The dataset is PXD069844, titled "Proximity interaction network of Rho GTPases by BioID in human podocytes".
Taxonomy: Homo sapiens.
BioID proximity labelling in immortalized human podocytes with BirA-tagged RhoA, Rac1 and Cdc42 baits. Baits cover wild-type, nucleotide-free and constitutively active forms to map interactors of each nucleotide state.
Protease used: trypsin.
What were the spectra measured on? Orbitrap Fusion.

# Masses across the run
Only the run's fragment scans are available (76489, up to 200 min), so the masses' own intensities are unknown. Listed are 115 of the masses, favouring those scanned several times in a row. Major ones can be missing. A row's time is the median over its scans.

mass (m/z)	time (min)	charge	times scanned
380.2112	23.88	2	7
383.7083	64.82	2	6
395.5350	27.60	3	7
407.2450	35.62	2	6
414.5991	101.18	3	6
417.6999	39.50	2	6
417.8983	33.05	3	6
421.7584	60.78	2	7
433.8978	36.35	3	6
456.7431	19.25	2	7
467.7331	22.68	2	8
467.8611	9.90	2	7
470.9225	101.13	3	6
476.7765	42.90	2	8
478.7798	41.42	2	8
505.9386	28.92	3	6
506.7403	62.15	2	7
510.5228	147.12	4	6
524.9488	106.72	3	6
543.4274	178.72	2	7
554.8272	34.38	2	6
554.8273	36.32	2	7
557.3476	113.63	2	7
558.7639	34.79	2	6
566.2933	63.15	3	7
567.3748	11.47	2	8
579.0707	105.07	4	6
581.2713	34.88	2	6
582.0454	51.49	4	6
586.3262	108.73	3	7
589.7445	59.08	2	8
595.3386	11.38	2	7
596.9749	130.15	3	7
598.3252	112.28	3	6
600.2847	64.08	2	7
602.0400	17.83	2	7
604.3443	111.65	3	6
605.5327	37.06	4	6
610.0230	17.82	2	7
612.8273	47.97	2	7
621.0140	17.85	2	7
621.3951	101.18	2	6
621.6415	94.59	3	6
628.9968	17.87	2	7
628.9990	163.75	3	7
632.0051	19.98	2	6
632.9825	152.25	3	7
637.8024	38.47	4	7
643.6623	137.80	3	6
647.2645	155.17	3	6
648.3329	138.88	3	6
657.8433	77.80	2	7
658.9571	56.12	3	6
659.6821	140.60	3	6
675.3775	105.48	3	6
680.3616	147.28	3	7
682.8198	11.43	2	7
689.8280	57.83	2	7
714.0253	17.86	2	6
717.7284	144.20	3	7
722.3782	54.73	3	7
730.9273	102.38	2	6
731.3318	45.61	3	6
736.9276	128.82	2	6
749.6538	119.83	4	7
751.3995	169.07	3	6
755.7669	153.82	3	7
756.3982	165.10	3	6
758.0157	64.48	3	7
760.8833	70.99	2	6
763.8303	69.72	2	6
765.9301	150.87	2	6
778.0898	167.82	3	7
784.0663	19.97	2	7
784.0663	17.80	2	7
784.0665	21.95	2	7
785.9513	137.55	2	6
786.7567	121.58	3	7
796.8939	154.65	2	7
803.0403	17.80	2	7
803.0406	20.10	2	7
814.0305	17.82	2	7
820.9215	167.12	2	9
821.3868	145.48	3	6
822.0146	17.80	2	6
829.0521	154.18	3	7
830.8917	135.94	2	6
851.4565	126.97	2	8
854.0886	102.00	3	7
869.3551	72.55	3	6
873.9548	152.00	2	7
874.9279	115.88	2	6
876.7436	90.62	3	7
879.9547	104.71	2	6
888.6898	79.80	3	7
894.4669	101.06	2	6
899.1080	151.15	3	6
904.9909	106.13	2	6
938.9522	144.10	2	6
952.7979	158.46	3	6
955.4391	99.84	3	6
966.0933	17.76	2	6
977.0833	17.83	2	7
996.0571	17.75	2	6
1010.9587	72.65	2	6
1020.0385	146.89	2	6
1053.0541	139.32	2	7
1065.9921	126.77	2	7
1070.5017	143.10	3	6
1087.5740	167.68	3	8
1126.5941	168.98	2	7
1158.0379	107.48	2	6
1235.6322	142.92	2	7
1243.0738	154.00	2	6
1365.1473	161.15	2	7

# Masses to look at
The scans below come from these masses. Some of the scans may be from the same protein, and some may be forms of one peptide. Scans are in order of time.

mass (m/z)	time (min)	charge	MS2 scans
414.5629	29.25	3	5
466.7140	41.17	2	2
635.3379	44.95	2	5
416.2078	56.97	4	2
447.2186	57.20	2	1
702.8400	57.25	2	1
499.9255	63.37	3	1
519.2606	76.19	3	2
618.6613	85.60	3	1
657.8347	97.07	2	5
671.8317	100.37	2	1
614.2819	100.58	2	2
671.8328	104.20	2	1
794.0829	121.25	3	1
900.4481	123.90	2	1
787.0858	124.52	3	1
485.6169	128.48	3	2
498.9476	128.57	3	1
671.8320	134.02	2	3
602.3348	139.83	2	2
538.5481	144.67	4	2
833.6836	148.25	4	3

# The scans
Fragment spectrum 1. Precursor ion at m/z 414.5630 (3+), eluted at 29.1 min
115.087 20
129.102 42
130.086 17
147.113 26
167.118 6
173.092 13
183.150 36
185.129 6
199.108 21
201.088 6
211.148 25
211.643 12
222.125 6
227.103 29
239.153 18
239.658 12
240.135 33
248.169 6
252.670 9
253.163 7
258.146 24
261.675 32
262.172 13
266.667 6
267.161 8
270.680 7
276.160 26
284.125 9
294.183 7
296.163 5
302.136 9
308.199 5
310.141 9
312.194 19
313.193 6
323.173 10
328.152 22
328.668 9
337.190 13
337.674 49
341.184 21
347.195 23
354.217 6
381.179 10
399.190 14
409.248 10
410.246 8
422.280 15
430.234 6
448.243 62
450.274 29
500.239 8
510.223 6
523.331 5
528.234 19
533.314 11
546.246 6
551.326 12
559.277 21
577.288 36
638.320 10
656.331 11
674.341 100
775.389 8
Peptide call: QKPITPETAEK
Confidence in the match: 99%
Protein: Cell division control protein 42 homolog (CDC42, P60953)
Interpreted peaks:
y1+ 147.113
y2+ 276.160
y3+ 347.195
y4+ 448.243
y5+ 577.288
y6+ 674.341
y6++ 337.674
y7+ 775.389
b3+ 354.217
y1-H2O+ 129.102
y1-NH3+ 130.086
y2-H2O+ 258.146
y4-H2O+ 430.234
y5-H2O+ 559.277
y6-H2O+ 656.331
y6-H2O++ 328.668
b2-H2O+ 239.153
b2-NH3+ 240.135
b3-NH3+ 337.190
b4-NH3+ 450.274
b5-NH3+ 551.326
TA internal 173.092
PI-CO internal 183.150
TP internal 199.108
AE internal 201.088
PI internal 211.148
PE internal 227.103
ETA-H2O internal 284.125
PIT-H2O internal 294.183
ETA internal 302.136
TPE-H2O internal 310.141
PIT internal 312.194
TPE internal 328.152
PETA internal 399.190
PITP internal 409.248
PETAE internal 528.234

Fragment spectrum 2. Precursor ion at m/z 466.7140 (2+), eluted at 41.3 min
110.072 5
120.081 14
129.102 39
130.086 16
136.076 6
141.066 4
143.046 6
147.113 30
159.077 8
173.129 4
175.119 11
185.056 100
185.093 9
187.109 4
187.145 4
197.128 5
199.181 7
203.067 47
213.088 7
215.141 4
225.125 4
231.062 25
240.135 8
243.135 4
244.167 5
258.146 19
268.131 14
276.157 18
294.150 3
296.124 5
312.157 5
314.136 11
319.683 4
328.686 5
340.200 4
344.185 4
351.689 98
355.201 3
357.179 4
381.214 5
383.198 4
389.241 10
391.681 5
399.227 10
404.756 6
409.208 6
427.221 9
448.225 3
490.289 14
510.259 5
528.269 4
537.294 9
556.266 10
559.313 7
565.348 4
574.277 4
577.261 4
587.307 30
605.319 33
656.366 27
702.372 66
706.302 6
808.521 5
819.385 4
Peptide call: DDPS[+27.9949]TIEK
Confidence in the match: 90%
Protein: Cell division control protein 42 homolog (CDC42, P60953)
Interpreted peaks:
y1+ 147.113
y2+ 276.157
y3+ 389.241
y4+ 490.289
y5+ 605.319
y6+ 702.372
y6++ 351.689
y7++ 409.208
b2+ 231.062
y1-H2O+ 129.102
y1-NH3+ 130.086
y2-H2O+ 258.146
y5-H2O+ 587.307
a2+ 203.067
DP-CO internal 185.093
TI-CO internal 187.145
TI-H2O internal 197.128
DP internal 213.088
TI internal 215.141
IE-H2O internal 225.125
IE internal 243.135
PS[+27.9949]T-H2O internal 296.124
PS[+27.9949]T internal 314.136
TIE internal 344.185
PS[+27.9949]TI internal 427.221
PS[+27.9949]TIE internal 556.266

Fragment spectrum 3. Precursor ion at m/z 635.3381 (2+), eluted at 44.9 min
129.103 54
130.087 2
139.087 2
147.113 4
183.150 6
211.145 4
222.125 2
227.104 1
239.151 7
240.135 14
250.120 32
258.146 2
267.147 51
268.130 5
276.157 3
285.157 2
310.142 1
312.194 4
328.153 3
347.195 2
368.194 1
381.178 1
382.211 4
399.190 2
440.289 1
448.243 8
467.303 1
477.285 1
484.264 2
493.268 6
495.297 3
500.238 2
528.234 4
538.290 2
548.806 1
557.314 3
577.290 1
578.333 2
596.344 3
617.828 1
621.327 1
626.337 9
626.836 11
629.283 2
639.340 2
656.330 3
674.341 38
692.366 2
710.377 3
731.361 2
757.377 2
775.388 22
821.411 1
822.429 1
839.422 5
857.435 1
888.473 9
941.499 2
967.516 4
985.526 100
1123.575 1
Compared with scan 1, this peptide measures about 27.99 Da heavier. The peaks in common include scan 1's y1+, y2+, y3+, y4+, y5+, y6+ and y7+. Moved by the same mass: scan 1's b3+ to 382.211.
Peptide call: [+27.9949]-QKPITPETAEK
Confidence in the match: 90%
Protein: Cell division control protein 42 homolog (CDC42, P60953)
Interpreted peaks:
y1+ 147.113
y2+ 276.157
y3+ 347.195
y4+ 448.243
y5+ 577.290
y6+ 674.341
y7+ 775.388
y8+ 888.473
y9+ 985.526
y9++ 493.268
y10++ 557.314
b2+ 285.157
b3+ 382.211
b4+ 495.297
b5+ 596.344
b10+ 1123.575
y1-H2O+ 129.103
y1-NH3+ 130.087
y2-H2O+ 258.146
y6-H2O+ 656.330
y7-H2O+ 757.377
y9-H2O+ 967.516
y9-H2O++ 484.264
y10-NH3++ 548.806
b2-H2O+ 267.147
b2-NH3+ 268.130
b4-H2O+ 477.285
b5-H2O+ 578.333
a4+ 467.303
p-H2O++ 626.337
PI-CO internal 183.150
PI internal 211.145
PE internal 227.104
TPE-H2O internal 310.142
PIT internal 312.194
TPE internal 328.153
PETA internal 399.190
KPIT internal 440.289
PETAE internal 528.234
PITPE internal 538.290
PITPET internal 639.340
p-H2O++ isotope 626.836

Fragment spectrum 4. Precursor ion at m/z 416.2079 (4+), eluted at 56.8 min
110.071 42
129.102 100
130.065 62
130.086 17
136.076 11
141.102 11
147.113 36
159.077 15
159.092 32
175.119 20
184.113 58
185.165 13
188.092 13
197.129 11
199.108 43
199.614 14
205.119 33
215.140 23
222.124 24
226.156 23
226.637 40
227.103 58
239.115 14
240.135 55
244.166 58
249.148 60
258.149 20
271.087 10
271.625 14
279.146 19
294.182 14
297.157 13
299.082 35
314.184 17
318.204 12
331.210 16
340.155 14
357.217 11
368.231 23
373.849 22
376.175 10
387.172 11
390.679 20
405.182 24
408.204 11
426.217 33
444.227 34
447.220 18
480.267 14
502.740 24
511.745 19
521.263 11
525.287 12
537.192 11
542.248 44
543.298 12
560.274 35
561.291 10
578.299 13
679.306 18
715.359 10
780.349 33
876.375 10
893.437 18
Peptide call: EKWVPEITHHC[+58.0055]PK
Confidence in the match: 99%
Protein: Cell division control protein 42 homolog (CDC42, P60953)
Interpreted peaks:
y1+ 147.113
y2+ 244.166
y3+ 405.182
y4+ 542.248
y4++ 271.625
y5+ 679.306
y5++ 340.155
y5+++ 227.103
y6+ 780.349
y6++ 390.679
y7+ 893.437
y7++ 447.220
y8++ 511.745
y9++ 560.274
y9+++ 373.849
b2+ 258.149
b3+ 444.227
b4+ 543.298
y1-H2O+ 129.102
y1-NH3+ 130.086
y2-H2O+ 226.156
y3-H2O+ 387.172
y8-H2O++ 502.740
b2-H2O+ 240.135
b3-H2O+ 426.217
b4-H2O+ 525.287
VP internal 197.129
IT internal 215.140
TH internal 239.115
HC[+58.0055]-CO internal 271.087
HC[+58.0055] internal 299.082
THH internal 376.175
THHC[+58.0055] internal 537.192
PEITH internal 578.299
PEITHH internal 715.359
immonium H 110.071
immonium W 159.092

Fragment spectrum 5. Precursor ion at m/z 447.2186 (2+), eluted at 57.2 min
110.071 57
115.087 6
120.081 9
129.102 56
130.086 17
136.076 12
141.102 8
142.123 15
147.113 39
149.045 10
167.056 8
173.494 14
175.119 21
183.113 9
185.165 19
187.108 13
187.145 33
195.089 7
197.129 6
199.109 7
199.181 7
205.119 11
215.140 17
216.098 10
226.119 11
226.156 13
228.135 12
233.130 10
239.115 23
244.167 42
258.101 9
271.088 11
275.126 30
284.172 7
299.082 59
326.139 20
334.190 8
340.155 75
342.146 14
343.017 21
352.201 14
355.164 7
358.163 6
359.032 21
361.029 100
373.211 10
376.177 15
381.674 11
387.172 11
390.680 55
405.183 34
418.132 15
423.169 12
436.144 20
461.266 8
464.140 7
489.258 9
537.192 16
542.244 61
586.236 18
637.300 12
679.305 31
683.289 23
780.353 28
Against scan 4, this peptide measures about 768.38 Da lighter. Recurring here: scan 4's y1+, y2+, y3+, y4+, y5+, y5++, y6+ and y6++.
Peptide call: ITHHC[+58.0055]PK
Confidence in the match: 99%
Protein: Cell division control protein 42 homolog (CDC42, P60953)
Interpreted peaks:
y1+ 147.113
y2+ 244.167
y3+ 405.183
y4+ 542.244
y5+ 679.305
y5++ 340.155
y6+ 780.353
y6++ 390.680
b2+ 215.140
b3+ 352.201
b4+ 489.258
y1-H2O+ 129.102
y1-NH3+ 130.086
y2-H2O+ 226.156
y3-H2O+ 387.172
y6-H2O++ 381.674
b2-H2O+ 197.129
b3-H2O+ 334.190
a2+ 187.145
a4+ 461.266
TH internal 239.115
HC[+58.0055]-CO internal 271.088
HH internal 275.126
HC[+58.0055] internal 299.082
THH-H2O internal 358.163
THH internal 376.177
HHC[+58.0055] internal 436.144
THHC[+58.0055] internal 537.192
immonium H 110.071

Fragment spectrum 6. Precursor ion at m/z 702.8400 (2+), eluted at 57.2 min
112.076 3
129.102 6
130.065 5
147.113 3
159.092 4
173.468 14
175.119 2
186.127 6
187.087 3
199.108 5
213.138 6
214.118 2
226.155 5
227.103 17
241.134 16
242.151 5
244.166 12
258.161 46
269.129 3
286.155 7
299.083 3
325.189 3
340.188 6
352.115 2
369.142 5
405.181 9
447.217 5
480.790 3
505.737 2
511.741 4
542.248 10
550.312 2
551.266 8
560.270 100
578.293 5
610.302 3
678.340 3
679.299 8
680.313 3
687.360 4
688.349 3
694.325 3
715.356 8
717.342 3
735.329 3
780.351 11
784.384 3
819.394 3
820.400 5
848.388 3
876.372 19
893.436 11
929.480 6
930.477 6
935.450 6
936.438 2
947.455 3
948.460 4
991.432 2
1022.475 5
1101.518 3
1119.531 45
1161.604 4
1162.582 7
Relative to scan 4, this peptide measures about 257.14 Da lighter. The peaks in common include scan 4's y2+, y3+, y5+, y6+, y7+, y7++, y8++ and y9++. Moved by the same mass: scan 4's b4+ to 286.155 (b2+ here).
Peptide call: WVPEITHHC[+58.0055]PK
Confidence in the match: 99%
Protein: Cell division control protein 42 homolog (CDC42, P60953)
Interpreted peaks:
y1+ 147.113
y2+ 244.166
y3+ 405.181
y5+ 679.299
y6+ 780.351
y7+ 893.436
y7++ 447.217
y8+ 1022.475
y8++ 511.741
y9+ 1119.531
y9++ 560.270
b2+ 286.155
y1-H2O+ 129.102
y2-H2O+ 226.155
y9-H2O+ 1101.518
y9-H2O++ 551.266
a2+ 258.161
p-NH3++ 694.325
PE-CO internal 199.108
PE internal 227.103
HC[+58.0055] internal 299.083
PEI internal 340.188
PEITH internal 578.293
PEITHH internal 715.356
immonium W 159.092

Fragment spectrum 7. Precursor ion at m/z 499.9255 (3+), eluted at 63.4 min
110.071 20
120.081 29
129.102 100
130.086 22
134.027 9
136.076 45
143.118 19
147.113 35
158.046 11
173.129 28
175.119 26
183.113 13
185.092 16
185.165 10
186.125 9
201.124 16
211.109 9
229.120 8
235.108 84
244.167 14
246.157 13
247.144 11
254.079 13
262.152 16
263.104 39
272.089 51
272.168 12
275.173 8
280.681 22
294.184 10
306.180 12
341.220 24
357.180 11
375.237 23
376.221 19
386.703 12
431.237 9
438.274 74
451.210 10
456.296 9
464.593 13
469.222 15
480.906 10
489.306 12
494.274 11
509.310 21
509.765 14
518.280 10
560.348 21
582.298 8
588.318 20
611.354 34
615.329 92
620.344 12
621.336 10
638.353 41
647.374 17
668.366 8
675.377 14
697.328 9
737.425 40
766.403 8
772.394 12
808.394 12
Peptide call: AVKYVEC[+58.0055]SALTQK
Confidence in the match: 99%
Protein: Cell division control protein 42 homolog (CDC42, P60953)
Interpreted peaks:
y1+ 147.113
y2+ 275.173
y3+ 376.221
y4+ 489.306
y5+ 560.348
y5++ 280.681
y6+ 647.374
y7+ 808.394
y8++ 469.222
y1-H2O+ 129.102
y1-NH3+ 130.086
b5-H2O++ 272.168
a2+ 143.118
immonium Y 136.076

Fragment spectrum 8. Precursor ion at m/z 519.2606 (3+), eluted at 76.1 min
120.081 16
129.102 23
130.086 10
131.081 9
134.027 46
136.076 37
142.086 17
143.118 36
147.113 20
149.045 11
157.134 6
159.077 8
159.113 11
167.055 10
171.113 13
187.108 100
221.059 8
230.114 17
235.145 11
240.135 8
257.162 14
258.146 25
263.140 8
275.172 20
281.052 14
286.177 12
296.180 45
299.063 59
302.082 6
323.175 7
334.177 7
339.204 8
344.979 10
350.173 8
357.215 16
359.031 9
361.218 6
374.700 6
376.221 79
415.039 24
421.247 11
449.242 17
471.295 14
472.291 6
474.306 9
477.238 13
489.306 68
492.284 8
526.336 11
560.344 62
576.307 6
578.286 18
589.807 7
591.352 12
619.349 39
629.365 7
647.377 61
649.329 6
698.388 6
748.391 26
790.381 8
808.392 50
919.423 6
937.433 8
Compared with scan 7, the neutral mass is about 58.01 Da heavier. Shared peaks include that scan's y1+, y2+, y3+, y4+, y5+, y6+ and y7+.
Peptide call: AVK[+58.0055]YVEC[+58.0055]SALTQK
Confidence in the match: 75%
Protein: Cell division control protein 42 homolog (CDC42, P60953), if the peptide is right
Interpreted peaks:
y1+ 147.113
y2+ 275.172
y3+ 376.221
y4+ 489.306
y5+ 560.344
y6+ 647.377
y7+ 808.392
y8+ 937.433
b2+ 171.113
b3+ 357.215
b5+ 619.349
b6+ 748.391
b6++ 374.700
y1-H2O+ 129.102
y1-NH3+ 130.086
y2-H2O+ 257.162
y2-NH3+ 258.146
y4-H2O+ 471.295
y6-H2O+ 629.365
y7-H2O+ 790.381
y8-H2O+ 919.423
b3-H2O+ 339.204
a2+ 143.118
a5+ 591.352
SA-CO internal 131.081
SA internal 159.077
TQ internal 230.114
YV-CO internal 235.145
YV internal 263.140
VK[+58.0055] internal 286.177
K[+58.0055]Y internal 350.173
VK[+58.0055]Y internal 449.242
K[+58.0055]YVE internal 578.286
immonium Y 136.076

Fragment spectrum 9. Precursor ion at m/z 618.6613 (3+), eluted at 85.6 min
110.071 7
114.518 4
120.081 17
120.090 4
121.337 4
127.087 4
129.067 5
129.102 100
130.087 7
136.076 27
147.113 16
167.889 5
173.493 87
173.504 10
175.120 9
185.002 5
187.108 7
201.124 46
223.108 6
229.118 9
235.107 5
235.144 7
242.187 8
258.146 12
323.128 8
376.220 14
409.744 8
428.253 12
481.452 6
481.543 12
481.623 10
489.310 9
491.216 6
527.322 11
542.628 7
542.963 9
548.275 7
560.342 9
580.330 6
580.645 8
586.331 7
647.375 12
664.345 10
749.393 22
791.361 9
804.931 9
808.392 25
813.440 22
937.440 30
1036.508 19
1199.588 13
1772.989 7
Compared with scan 7, this peptide measures about 356.21 Da heavier. Recurring here: scan 7's y1+, y3+, y4+, y5+, y6+ and y7+.
Peptide call: DLKAVKYVEC[+58.0055]SALTQK
Confidence in the match: 99%
Protein: Cell division control protein 42 homolog (CDC42, P60953)
Interpreted peaks:
y1+ 147.113
y3+ 376.220
y4+ 489.310
y5+ 560.342
y6+ 647.375
y7+ 808.392
y8+ 937.440
y9+ 1036.508
y10+ 1199.588
y11++ 664.345
y13++ 749.393
y14++ 813.440
y14+++ 542.628
b2+ 229.118
b4+ 428.253
b5+ 527.322
b7++ 409.744
y1-H2O+ 129.102
y1-NH3+ 130.087
y2-NH3+ 258.146
y7-NH3+ 791.361
y14-NH3++ 804.931
a2+ 201.124
LK internal 242.187
immonium Y 136.076
y14+++ isotope 542.963

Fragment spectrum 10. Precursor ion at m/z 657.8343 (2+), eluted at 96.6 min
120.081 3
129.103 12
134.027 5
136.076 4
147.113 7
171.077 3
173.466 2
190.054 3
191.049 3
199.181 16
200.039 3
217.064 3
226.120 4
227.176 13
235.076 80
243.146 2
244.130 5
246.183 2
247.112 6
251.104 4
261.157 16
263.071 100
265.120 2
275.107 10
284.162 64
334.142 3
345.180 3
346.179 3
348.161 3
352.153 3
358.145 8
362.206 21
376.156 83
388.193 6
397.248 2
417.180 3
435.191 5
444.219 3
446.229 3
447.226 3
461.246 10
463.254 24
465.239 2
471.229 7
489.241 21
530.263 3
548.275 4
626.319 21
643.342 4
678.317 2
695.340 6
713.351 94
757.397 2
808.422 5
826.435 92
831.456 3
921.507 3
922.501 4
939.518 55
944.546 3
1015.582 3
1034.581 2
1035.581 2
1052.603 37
Peptide call: TC[+58.0055]LLISYTTNK
Confidence in the match: 99%
Protein: Cell division control protein 42 homolog (CDC42, P60953)
Interpreted peaks:
y1+ 147.113
y2+ 261.157
y3+ 362.206
y4+ 463.254
y5+ 626.319
y6+ 713.351
y7+ 826.435
y8+ 939.518
y9+ 1052.603
b2+ 263.071
b3+ 376.156
b4+ 489.241
y1-H2O+ 129.103
y2-H2O+ 243.146
y2-NH3+ 244.130
y3-NH3+ 345.180
y4-NH3+ 446.229
y6-H2O+ 695.340
y7-H2O+ 808.422
y8-H2O+ 921.507
y8-NH3+ 922.501
y9-NH3+ 1035.581
b3-H2O+ 358.145
b4-H2O+ 471.229
a2+ 235.076
a3+ 348.161
a4+ 461.246
LL-CO internal 199.181
LL internal 227.176
C[+58.0055]L-CO internal 247.112
SY internal 251.104
YT internal 265.120
C[+58.0055]L internal 275.107
SYT-H2O internal 334.142
SYT internal 352.153
C[+58.0055]LL internal 388.193
ISYT internal 465.239
immonium Y 136.076

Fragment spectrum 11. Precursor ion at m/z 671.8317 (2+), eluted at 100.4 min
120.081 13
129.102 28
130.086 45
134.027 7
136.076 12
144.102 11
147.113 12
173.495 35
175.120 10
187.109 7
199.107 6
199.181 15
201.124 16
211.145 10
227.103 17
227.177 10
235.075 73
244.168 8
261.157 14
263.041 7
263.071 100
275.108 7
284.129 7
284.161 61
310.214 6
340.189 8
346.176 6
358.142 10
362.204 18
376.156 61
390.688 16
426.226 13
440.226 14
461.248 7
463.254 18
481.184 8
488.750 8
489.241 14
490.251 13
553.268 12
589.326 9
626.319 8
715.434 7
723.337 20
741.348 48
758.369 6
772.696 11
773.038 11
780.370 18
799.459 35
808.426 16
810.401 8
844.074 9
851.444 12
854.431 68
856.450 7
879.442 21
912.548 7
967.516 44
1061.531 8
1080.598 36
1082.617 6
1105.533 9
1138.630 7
Compared with scan 10, the neutral mass is about 27.99 Da heavier. Recurring here: scan 10's b2+, b3+, b4+, y1+, y2+, y3+, y4+ and y5+. Moved by the same mass: scan 10's y6+ to 741.348, y7+ to 854.431, y8+ to 967.516, y9+ to 1080.598.
Peptide call: TC[+58.0055]LLIS[+27.9949]YTTNK
Confidence in the match: 90%
Protein: Cell division control protein 42 homolog (CDC42, P60953)
Interpreted peaks:
y1+ 147.113
y2+ 261.157
y3+ 362.204
y4+ 463.254
y5+ 626.319
y6+ 741.348
y7+ 854.431
y8+ 967.516
y9+ 1080.598
b2+ 263.071
b3+ 376.156
b4+ 489.241
y1-H2O+ 129.102
y1-NH3+ 130.086
y6-H2O+ 723.337
b3-H2O+ 358.142
a2+ 235.075
a4+ 461.248
LL-CO internal 199.181
LL internal 227.177
C[+58.0055]L internal 275.108
immonium Y 136.076

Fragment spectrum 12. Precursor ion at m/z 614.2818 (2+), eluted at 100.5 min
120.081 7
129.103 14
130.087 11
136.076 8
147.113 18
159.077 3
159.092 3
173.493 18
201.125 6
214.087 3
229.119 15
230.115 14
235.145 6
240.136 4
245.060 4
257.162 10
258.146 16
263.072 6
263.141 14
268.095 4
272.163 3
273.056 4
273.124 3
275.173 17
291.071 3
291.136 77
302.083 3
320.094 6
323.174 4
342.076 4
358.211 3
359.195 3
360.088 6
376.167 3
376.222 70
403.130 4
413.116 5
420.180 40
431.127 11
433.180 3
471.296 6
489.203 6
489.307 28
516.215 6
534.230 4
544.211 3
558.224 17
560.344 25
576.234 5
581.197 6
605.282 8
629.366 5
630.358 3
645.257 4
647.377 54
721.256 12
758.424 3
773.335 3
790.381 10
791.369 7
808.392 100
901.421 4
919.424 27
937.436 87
Against scan 7, the neutral mass is about 270.21 Da lighter. Recurring here: scan 7's y1+, y2+, y3+, y4+, y5+, y6+ and y7+.
Peptide call: [+27.9949]-YVEC[+58.0055]SALTQK
Confidence in the match: 90%
Protein: Cell division control protein 42 homolog (CDC42, P60953) (or a close relative)
Interpreted peaks:
y1+ 147.113
y2+ 275.173
y3+ 376.222
y4+ 489.307
y5+ 560.344
y6+ 647.377
y7+ 808.392
y8+ 937.436
b2+ 291.136
b3+ 420.180
b4+ 581.197
y1-H2O+ 129.103
y1-NH3+ 130.087
y2-H2O+ 257.162
y2-NH3+ 258.146
y3-H2O+ 358.211
y3-NH3+ 359.195
y4-H2O+ 471.296
y5-NH3++ 272.163
y6-H2O+ 629.366
y7-H2O+ 790.381
y7-NH3+ 791.369
y8-H2O+ 919.424
b2-H2O+ 273.124
b6-H2O+ 721.256
a2+ 263.141
p-H2O++ 605.282
SA internal 159.077
VE-CO internal 201.125
VE internal 229.119
TQ internal 230.115
C[+58.0055]SA-H2O internal 302.083
C[+58.0055]SA internal 320.094
C[+58.0055]SAL internal 433.180
immonium Y 136.076

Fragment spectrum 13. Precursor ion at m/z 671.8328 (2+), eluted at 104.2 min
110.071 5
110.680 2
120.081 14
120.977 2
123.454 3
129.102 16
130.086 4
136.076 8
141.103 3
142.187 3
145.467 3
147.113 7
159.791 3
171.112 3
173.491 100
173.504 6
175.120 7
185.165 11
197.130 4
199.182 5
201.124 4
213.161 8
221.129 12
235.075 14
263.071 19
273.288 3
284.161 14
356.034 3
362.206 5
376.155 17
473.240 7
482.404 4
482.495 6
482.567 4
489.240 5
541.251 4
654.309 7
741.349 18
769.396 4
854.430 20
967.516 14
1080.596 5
Same precursor as scan 11, but 4 min later. A modification may sit on another residue here, which would move the fragments between the two sites. Shared peaks include scan 11's b3+, b4+, y1+, y3+, y6+, y7+, y8+ and y9+.
Peptide call: TC[+58.0055]LLISYT[+27.9949]TNK
Confidence in the match: 80%
Protein: Cell division control protein 42 homolog (CDC42, P60953), if the peptide is right
Interpreted peaks:
y1+ 147.113
y3+ 362.206
y5+ 654.309
y6+ 741.349
y7+ 854.430
y8+ 967.516
y9+ 1080.596
b2+ 263.071
b3+ 376.155
b4+ 489.240
y1-H2O+ 129.102
y1-NH3+ 130.086
y4-H2O+ 473.240
a2+ 235.075
immonium Y 136.076

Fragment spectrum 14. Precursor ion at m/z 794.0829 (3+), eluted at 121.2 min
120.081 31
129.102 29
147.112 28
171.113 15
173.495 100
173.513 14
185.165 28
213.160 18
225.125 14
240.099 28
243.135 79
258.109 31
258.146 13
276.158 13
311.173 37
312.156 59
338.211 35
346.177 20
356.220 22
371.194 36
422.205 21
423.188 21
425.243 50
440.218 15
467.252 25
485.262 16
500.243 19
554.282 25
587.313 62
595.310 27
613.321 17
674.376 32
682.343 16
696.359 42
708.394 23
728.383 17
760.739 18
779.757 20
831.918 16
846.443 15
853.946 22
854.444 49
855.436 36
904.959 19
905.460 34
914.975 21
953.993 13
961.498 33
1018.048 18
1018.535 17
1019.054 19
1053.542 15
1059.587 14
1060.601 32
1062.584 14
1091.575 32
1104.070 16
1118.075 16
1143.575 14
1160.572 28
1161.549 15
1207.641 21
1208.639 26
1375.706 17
Peptide call: TPFLLVGTQIDLRDDPSTIEK plus a sodium ion in place of a proton (+21.982 Da), site not determined
Confidence in the match: 40%
Protein: Cell division control protein 42 homolog (CDC42, P60953), if the peptide is right
Interpreted peaks:
y1+ 147.112
y2+ 276.158
y6+ 674.376
y10++ 587.313
y15++ 855.436
y16++ 904.959
y17++ 961.498
y18++ 1018.048
y19++ 1091.575
b3+ 346.177
b11+ 1207.641
b15++ 853.946
y1-H2O+ 129.102
y2-H2O+ 258.146
a2+ 171.113
immonium F 120.081
y16++ isotope 905.460
b11+ isotope 1208.639

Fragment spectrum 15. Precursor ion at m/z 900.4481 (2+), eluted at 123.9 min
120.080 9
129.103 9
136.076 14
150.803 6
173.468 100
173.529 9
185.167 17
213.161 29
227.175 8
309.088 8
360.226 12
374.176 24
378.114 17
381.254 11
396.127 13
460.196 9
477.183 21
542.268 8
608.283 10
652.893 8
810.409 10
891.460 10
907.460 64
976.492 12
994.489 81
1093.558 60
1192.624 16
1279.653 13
Peptide call: LVC[+58.0055]FSVVSPSSFENVK
Confidence in the match: 99%
Protein: Cell division control protein 42 homolog (CDC42, P60953)
Interpreted peaks:
y3+ 360.226
y7+ 810.409
y8+ 907.460
y9+ 994.489
y10+ 1093.558
y11+ 1192.624
y12+ 1279.653
b2+ 213.161
b3+ 374.176
b5+ 608.283
y1-H2O+ 129.103
a2+ 185.167
C[+58.0055]FS-H2O internal 378.114
C[+58.0055]FS internal 396.127
immonium F 120.080

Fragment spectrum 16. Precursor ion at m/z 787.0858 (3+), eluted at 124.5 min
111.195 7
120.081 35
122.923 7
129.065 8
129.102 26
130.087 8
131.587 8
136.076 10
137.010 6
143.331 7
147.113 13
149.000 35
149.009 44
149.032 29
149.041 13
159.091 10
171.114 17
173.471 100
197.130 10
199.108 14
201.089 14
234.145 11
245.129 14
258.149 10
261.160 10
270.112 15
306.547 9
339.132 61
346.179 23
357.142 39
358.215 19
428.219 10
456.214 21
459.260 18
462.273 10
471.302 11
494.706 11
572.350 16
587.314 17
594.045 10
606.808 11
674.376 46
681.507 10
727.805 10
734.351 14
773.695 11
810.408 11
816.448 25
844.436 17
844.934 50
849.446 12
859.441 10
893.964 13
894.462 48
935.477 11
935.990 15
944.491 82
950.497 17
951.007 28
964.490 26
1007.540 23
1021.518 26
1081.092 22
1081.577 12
Peptide call: TPFLLVGTQ[+0.9840]IDLRDDPSTIEK
Confidence in the match: 80%
Protein: Cell division control protein 42 homolog (CDC42, P60953), if the peptide is right
Interpreted peaks:
y1+ 147.113
y6+ 674.376
y10++ 587.314
y15++ 844.934
y16++ 894.462
y17++ 951.007
y18++ 1007.540
y19++ 1081.092
b2+ 199.108
b3+ 346.179
b4+ 459.260
b5+ 572.350
b17++ 935.477
y1-H2O+ 129.102
y1-NH3+ 130.087
y2-H2O+ 258.149
a2+ 171.114
PFL internal 358.215
PFLL internal 471.302
immonium F 120.081

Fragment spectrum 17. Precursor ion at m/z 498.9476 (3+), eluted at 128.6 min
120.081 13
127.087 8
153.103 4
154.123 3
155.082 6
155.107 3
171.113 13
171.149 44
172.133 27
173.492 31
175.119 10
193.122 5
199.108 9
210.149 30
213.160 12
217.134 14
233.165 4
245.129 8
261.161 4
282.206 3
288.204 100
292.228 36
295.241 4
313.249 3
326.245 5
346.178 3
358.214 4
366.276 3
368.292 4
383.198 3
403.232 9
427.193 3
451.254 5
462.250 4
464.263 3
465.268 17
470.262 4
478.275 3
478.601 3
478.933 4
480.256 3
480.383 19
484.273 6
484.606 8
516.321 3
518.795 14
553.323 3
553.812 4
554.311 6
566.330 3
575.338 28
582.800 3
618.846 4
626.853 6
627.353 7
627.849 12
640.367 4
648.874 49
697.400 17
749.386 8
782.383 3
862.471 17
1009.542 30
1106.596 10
Peptide call: no confident match

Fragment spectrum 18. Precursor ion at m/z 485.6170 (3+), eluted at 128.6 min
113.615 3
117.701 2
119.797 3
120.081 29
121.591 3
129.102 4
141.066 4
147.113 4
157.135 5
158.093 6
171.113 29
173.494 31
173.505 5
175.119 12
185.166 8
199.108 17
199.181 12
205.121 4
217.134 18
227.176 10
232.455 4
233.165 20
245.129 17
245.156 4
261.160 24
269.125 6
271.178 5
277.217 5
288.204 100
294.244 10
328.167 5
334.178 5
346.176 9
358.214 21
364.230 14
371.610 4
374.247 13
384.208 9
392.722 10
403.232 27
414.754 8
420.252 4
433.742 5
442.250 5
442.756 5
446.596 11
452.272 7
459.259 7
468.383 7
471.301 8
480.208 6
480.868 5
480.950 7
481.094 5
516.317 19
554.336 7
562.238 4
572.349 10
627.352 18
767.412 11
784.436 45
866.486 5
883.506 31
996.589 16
Peptide call: TPFLLVGT[-18.0106]QIDLR
Confidence in the match: 90%
Protein: Cell division control protein 42 homolog (CDC42, P60953)
Interpreted peaks:
y1+ 175.119
y2+ 288.204
y3+ 403.232
y4+ 516.317
y7+ 784.436
y7++ 392.722
y8+ 883.506
y8++ 442.250
y9+ 996.589
b2+ 199.108
b3+ 346.176
b4+ 459.259
b5+ 572.349
y1-NH3+ 158.093
y2-NH3+ 271.178
y5-NH3+ 627.352
y7-NH3+ 767.412
y7-NH3++ 384.208
y8-NH3+ 866.486
y8-NH3++ 433.742
b3-H2O+ 328.167
b5-H2O+ 554.336
a2+ 171.113
GT[-18.0106] internal 141.066
LL-CO internal 199.181
PF-CO internal 217.134
LL internal 227.176
FL-CO internal 233.165
PF internal 245.129
FL internal 261.160
GT[-18.0106]Q internal 269.125
PFL internal 358.214
FLL internal 374.247
PFLL internal 471.301
immonium F 120.081
y8++ isotope 442.756

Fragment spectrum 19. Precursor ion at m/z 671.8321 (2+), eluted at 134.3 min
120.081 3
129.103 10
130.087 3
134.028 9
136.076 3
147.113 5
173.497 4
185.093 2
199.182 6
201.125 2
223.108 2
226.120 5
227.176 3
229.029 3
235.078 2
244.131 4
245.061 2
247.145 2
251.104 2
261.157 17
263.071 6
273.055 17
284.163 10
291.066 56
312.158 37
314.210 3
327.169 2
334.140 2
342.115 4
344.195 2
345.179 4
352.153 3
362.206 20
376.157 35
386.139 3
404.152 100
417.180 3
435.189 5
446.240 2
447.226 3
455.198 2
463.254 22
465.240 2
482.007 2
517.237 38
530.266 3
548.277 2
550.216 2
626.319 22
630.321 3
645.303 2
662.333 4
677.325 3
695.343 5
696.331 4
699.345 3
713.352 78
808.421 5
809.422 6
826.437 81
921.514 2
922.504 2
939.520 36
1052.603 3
Same precursor as scan 11, but 34 min later. A modification may sit on another residue here, which would move the fragments between the two sites. Recurring here: that scan's y1+, y2+, y3+, y4+ and y5+.
Peptide call: [+27.9949]-TC[+58.0055]LLISYTTNK
Confidence in the match: 90%
Protein: Cell division control protein 42 homolog (CDC42, P60953)
Interpreted peaks:
y1+ 147.113
y2+ 261.157
y3+ 362.206
y4+ 463.254
y5+ 626.319
y6+ 713.352
y7+ 826.437
y8+ 939.520
y9+ 1052.603
b2+ 291.066
b3+ 404.152
b4+ 517.237
b5+ 630.321
y1-H2O+ 129.103
y1-NH3+ 130.087
y2-NH3+ 244.131
y3-H2O+ 344.195
y3-NH3+ 345.179
y6-H2O+ 695.343
y6-NH3+ 696.331
y7-H2O+ 808.421
y8-H2O+ 921.514
b2-H2O+ 273.055
b3-H2O+ 386.139
b6-H2O+ 699.345
a2+ 263.071
a3+ 376.157
LL-CO internal 199.182
IS internal 201.125
SY-CO internal 223.108
LL internal 227.176
SY internal 251.104
LIS internal 314.210
SYT-H2O internal 334.140
SYT internal 352.153
ISYT internal 465.240
immonium Y 136.076

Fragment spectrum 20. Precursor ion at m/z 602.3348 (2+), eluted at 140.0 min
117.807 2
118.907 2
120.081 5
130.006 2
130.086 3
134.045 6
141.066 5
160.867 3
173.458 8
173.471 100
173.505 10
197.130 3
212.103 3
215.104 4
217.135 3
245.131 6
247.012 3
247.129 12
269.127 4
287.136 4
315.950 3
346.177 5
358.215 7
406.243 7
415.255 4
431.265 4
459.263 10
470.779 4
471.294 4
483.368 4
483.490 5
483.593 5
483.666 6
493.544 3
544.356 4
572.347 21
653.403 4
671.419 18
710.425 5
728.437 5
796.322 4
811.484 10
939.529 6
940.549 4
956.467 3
Relative to scan 18, this peptide measures about 251.17 Da lighter. Recurring here: that scan's b3+, b4+ and b5+.
Peptide call: TPFLLVGTQID
Confidence in the match: 99%
Protein: Cell division control protein 42 homolog (CDC42, P60953)
Interpreted peaks:
y1+ 134.045
y2+ 247.129
b3+ 346.177
b4+ 459.263
b5+ 572.347
b6+ 671.419
b7+ 728.437
b6-H2O+ 653.403
b7-H2O+ 710.425
b8-H2O+ 811.484
b9-H2O+ 939.529
a4+ 431.265
GTQ-H2O internal 269.127
GTQ internal 287.136
PFL internal 358.215
immonium F 120.081

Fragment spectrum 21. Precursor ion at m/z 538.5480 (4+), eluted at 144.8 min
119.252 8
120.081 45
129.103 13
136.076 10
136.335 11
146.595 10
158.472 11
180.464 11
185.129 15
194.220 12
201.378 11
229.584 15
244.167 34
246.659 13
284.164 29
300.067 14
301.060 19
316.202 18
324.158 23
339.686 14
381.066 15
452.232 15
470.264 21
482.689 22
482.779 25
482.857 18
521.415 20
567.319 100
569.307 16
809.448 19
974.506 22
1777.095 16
Peptide call: GLKNVFDEAILAALEPPEPK
Confidence in the match: 90%
Protein: Cell division control protein 42 homolog (CDC42, P60953)
Interpreted peaks:
y2+ 244.167
y4+ 470.264
y5+ 567.319
y5++ 284.164
y7+ 809.448
b8++ 452.232
b9+ 974.506
y1-H2O+ 129.103
y6-H2O++ 339.686
AI internal 185.129
EPP internal 324.158
immonium F 120.081

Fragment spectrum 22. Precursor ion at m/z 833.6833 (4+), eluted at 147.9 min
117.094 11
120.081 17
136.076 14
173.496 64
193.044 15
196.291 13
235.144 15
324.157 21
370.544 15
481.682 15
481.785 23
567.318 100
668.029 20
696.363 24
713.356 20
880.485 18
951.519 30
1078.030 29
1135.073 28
Peptide call: YVEC[+58.0055]SALTQKGLKNVFDEAILAALEPPEPK
Confidence in the match: 60%
Protein: Cell division control protein 42 homolog (CDC42, P60953), if the peptide is right
Interpreted peaks:
y5+ 567.318
y6+ 696.363
y8+ 880.485
y9+ 951.519
b19++ 1078.030
a2+ 235.144
EPP internal 324.157
immonium F 120.081
immonium Y 136.076

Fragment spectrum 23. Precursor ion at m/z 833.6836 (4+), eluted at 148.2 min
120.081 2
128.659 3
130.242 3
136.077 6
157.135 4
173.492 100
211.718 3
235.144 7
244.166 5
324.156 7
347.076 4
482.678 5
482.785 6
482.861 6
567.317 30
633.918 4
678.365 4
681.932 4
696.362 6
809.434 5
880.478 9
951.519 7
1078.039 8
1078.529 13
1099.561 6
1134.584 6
Compared with scan 21, the neutral mass is about 1180.54 Da heavier. The peaks in common include scan 21's y2+, y5+ and y7+.
Peptide call: YVEC[+58.0055]SALTQKGLKNVFDEAILAALEPPEPK
Confidence in the match: 90%
Protein: Cell division control protein 42 homolog (CDC42, P60953)
Interpreted peaks:
y2+ 244.166
y5+ 567.317
y6+ 696.362
y7+ 809.434
y8+ 880.478
y9+ 951.519
b19++ 1078.039
b20++ 1134.584
a2+ 235.144
EPP internal 324.156
immonium F 120.081
immonium Y 136.077

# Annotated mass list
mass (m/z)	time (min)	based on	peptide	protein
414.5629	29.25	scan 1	QKPITPETAEK	CDC42
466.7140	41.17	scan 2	DDPS[+27.9949]TIEK	CDC42
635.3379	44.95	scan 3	[+27.9949]-QKPITPETAEK	CDC42
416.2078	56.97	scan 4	EKWVPEITHHC[+58.0055]PK	CDC42
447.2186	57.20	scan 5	ITHHC[+58.0055]PK	CDC42
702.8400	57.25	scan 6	WVPEITHHC[+58.0055]PK	CDC42
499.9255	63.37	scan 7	AVKYVEC[+58.0055]SALTQK	CDC42
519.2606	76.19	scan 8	AVK[+58.0055]YVEC[+58.0055]SALTQK (uncertain)	CDC42, if the peptide is right
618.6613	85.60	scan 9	DLKAVKYVEC[+58.0055]SALTQK	CDC42
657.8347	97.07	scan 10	TC[+58.0055]LLISYTTNK	CDC42
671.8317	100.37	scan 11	TC[+58.0055]LLIS[+27.9949]YTTNK	CDC42
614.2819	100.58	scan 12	[+27.9949]-YVEC[+58.0055]SALTQK	CDC42 (or a close relative)
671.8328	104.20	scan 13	TC[+58.0055]LLISYT[+27.9949]TNK (uncertain)	CDC42, if the peptide is right
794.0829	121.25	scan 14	TPFLLVGTQIDLRDDPSTIEK plus a sodium ion in place of a proton (+21.982 Da), site not determined (only a guess)	CDC42, if the peptide is right
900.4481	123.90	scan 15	LVC[+58.0055]FSVVSPSSFENVK	CDC42
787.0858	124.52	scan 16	TPFLLVGTQ[+0.9840]IDLRDDPSTIEK (uncertain)	CDC42, if the peptide is right
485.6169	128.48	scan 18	TPFLLVGT[-18.0106]QIDLR	CDC42
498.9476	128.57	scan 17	unlabelled	-
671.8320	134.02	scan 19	[+27.9949]-TC[+58.0055]LLISYTTNK	CDC42
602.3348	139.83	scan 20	TPFLLVGTQID	CDC42
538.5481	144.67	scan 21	GLKNVFDEAILAALEPPEPK	CDC42
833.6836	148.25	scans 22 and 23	YVEC[+58.0055]SALTQKGLKNVFDEAILAALEPPEPK	CDC42

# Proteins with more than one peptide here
- Scans 1, 2, 3, 4, 5, 6, 7, 9, 10, 11, 12, 15, 18, 19, 20, 21 and 23: 14 peptides of Cell division control protein 42 homolog (CDC42, P60953). These scans cover residues 17-27, 79-128, 134-144 and 148-183 of its 191 residues. 1 of the peptides could also come from a close relative. Scans 8, 13, 14, 16 and 22 may belong here too.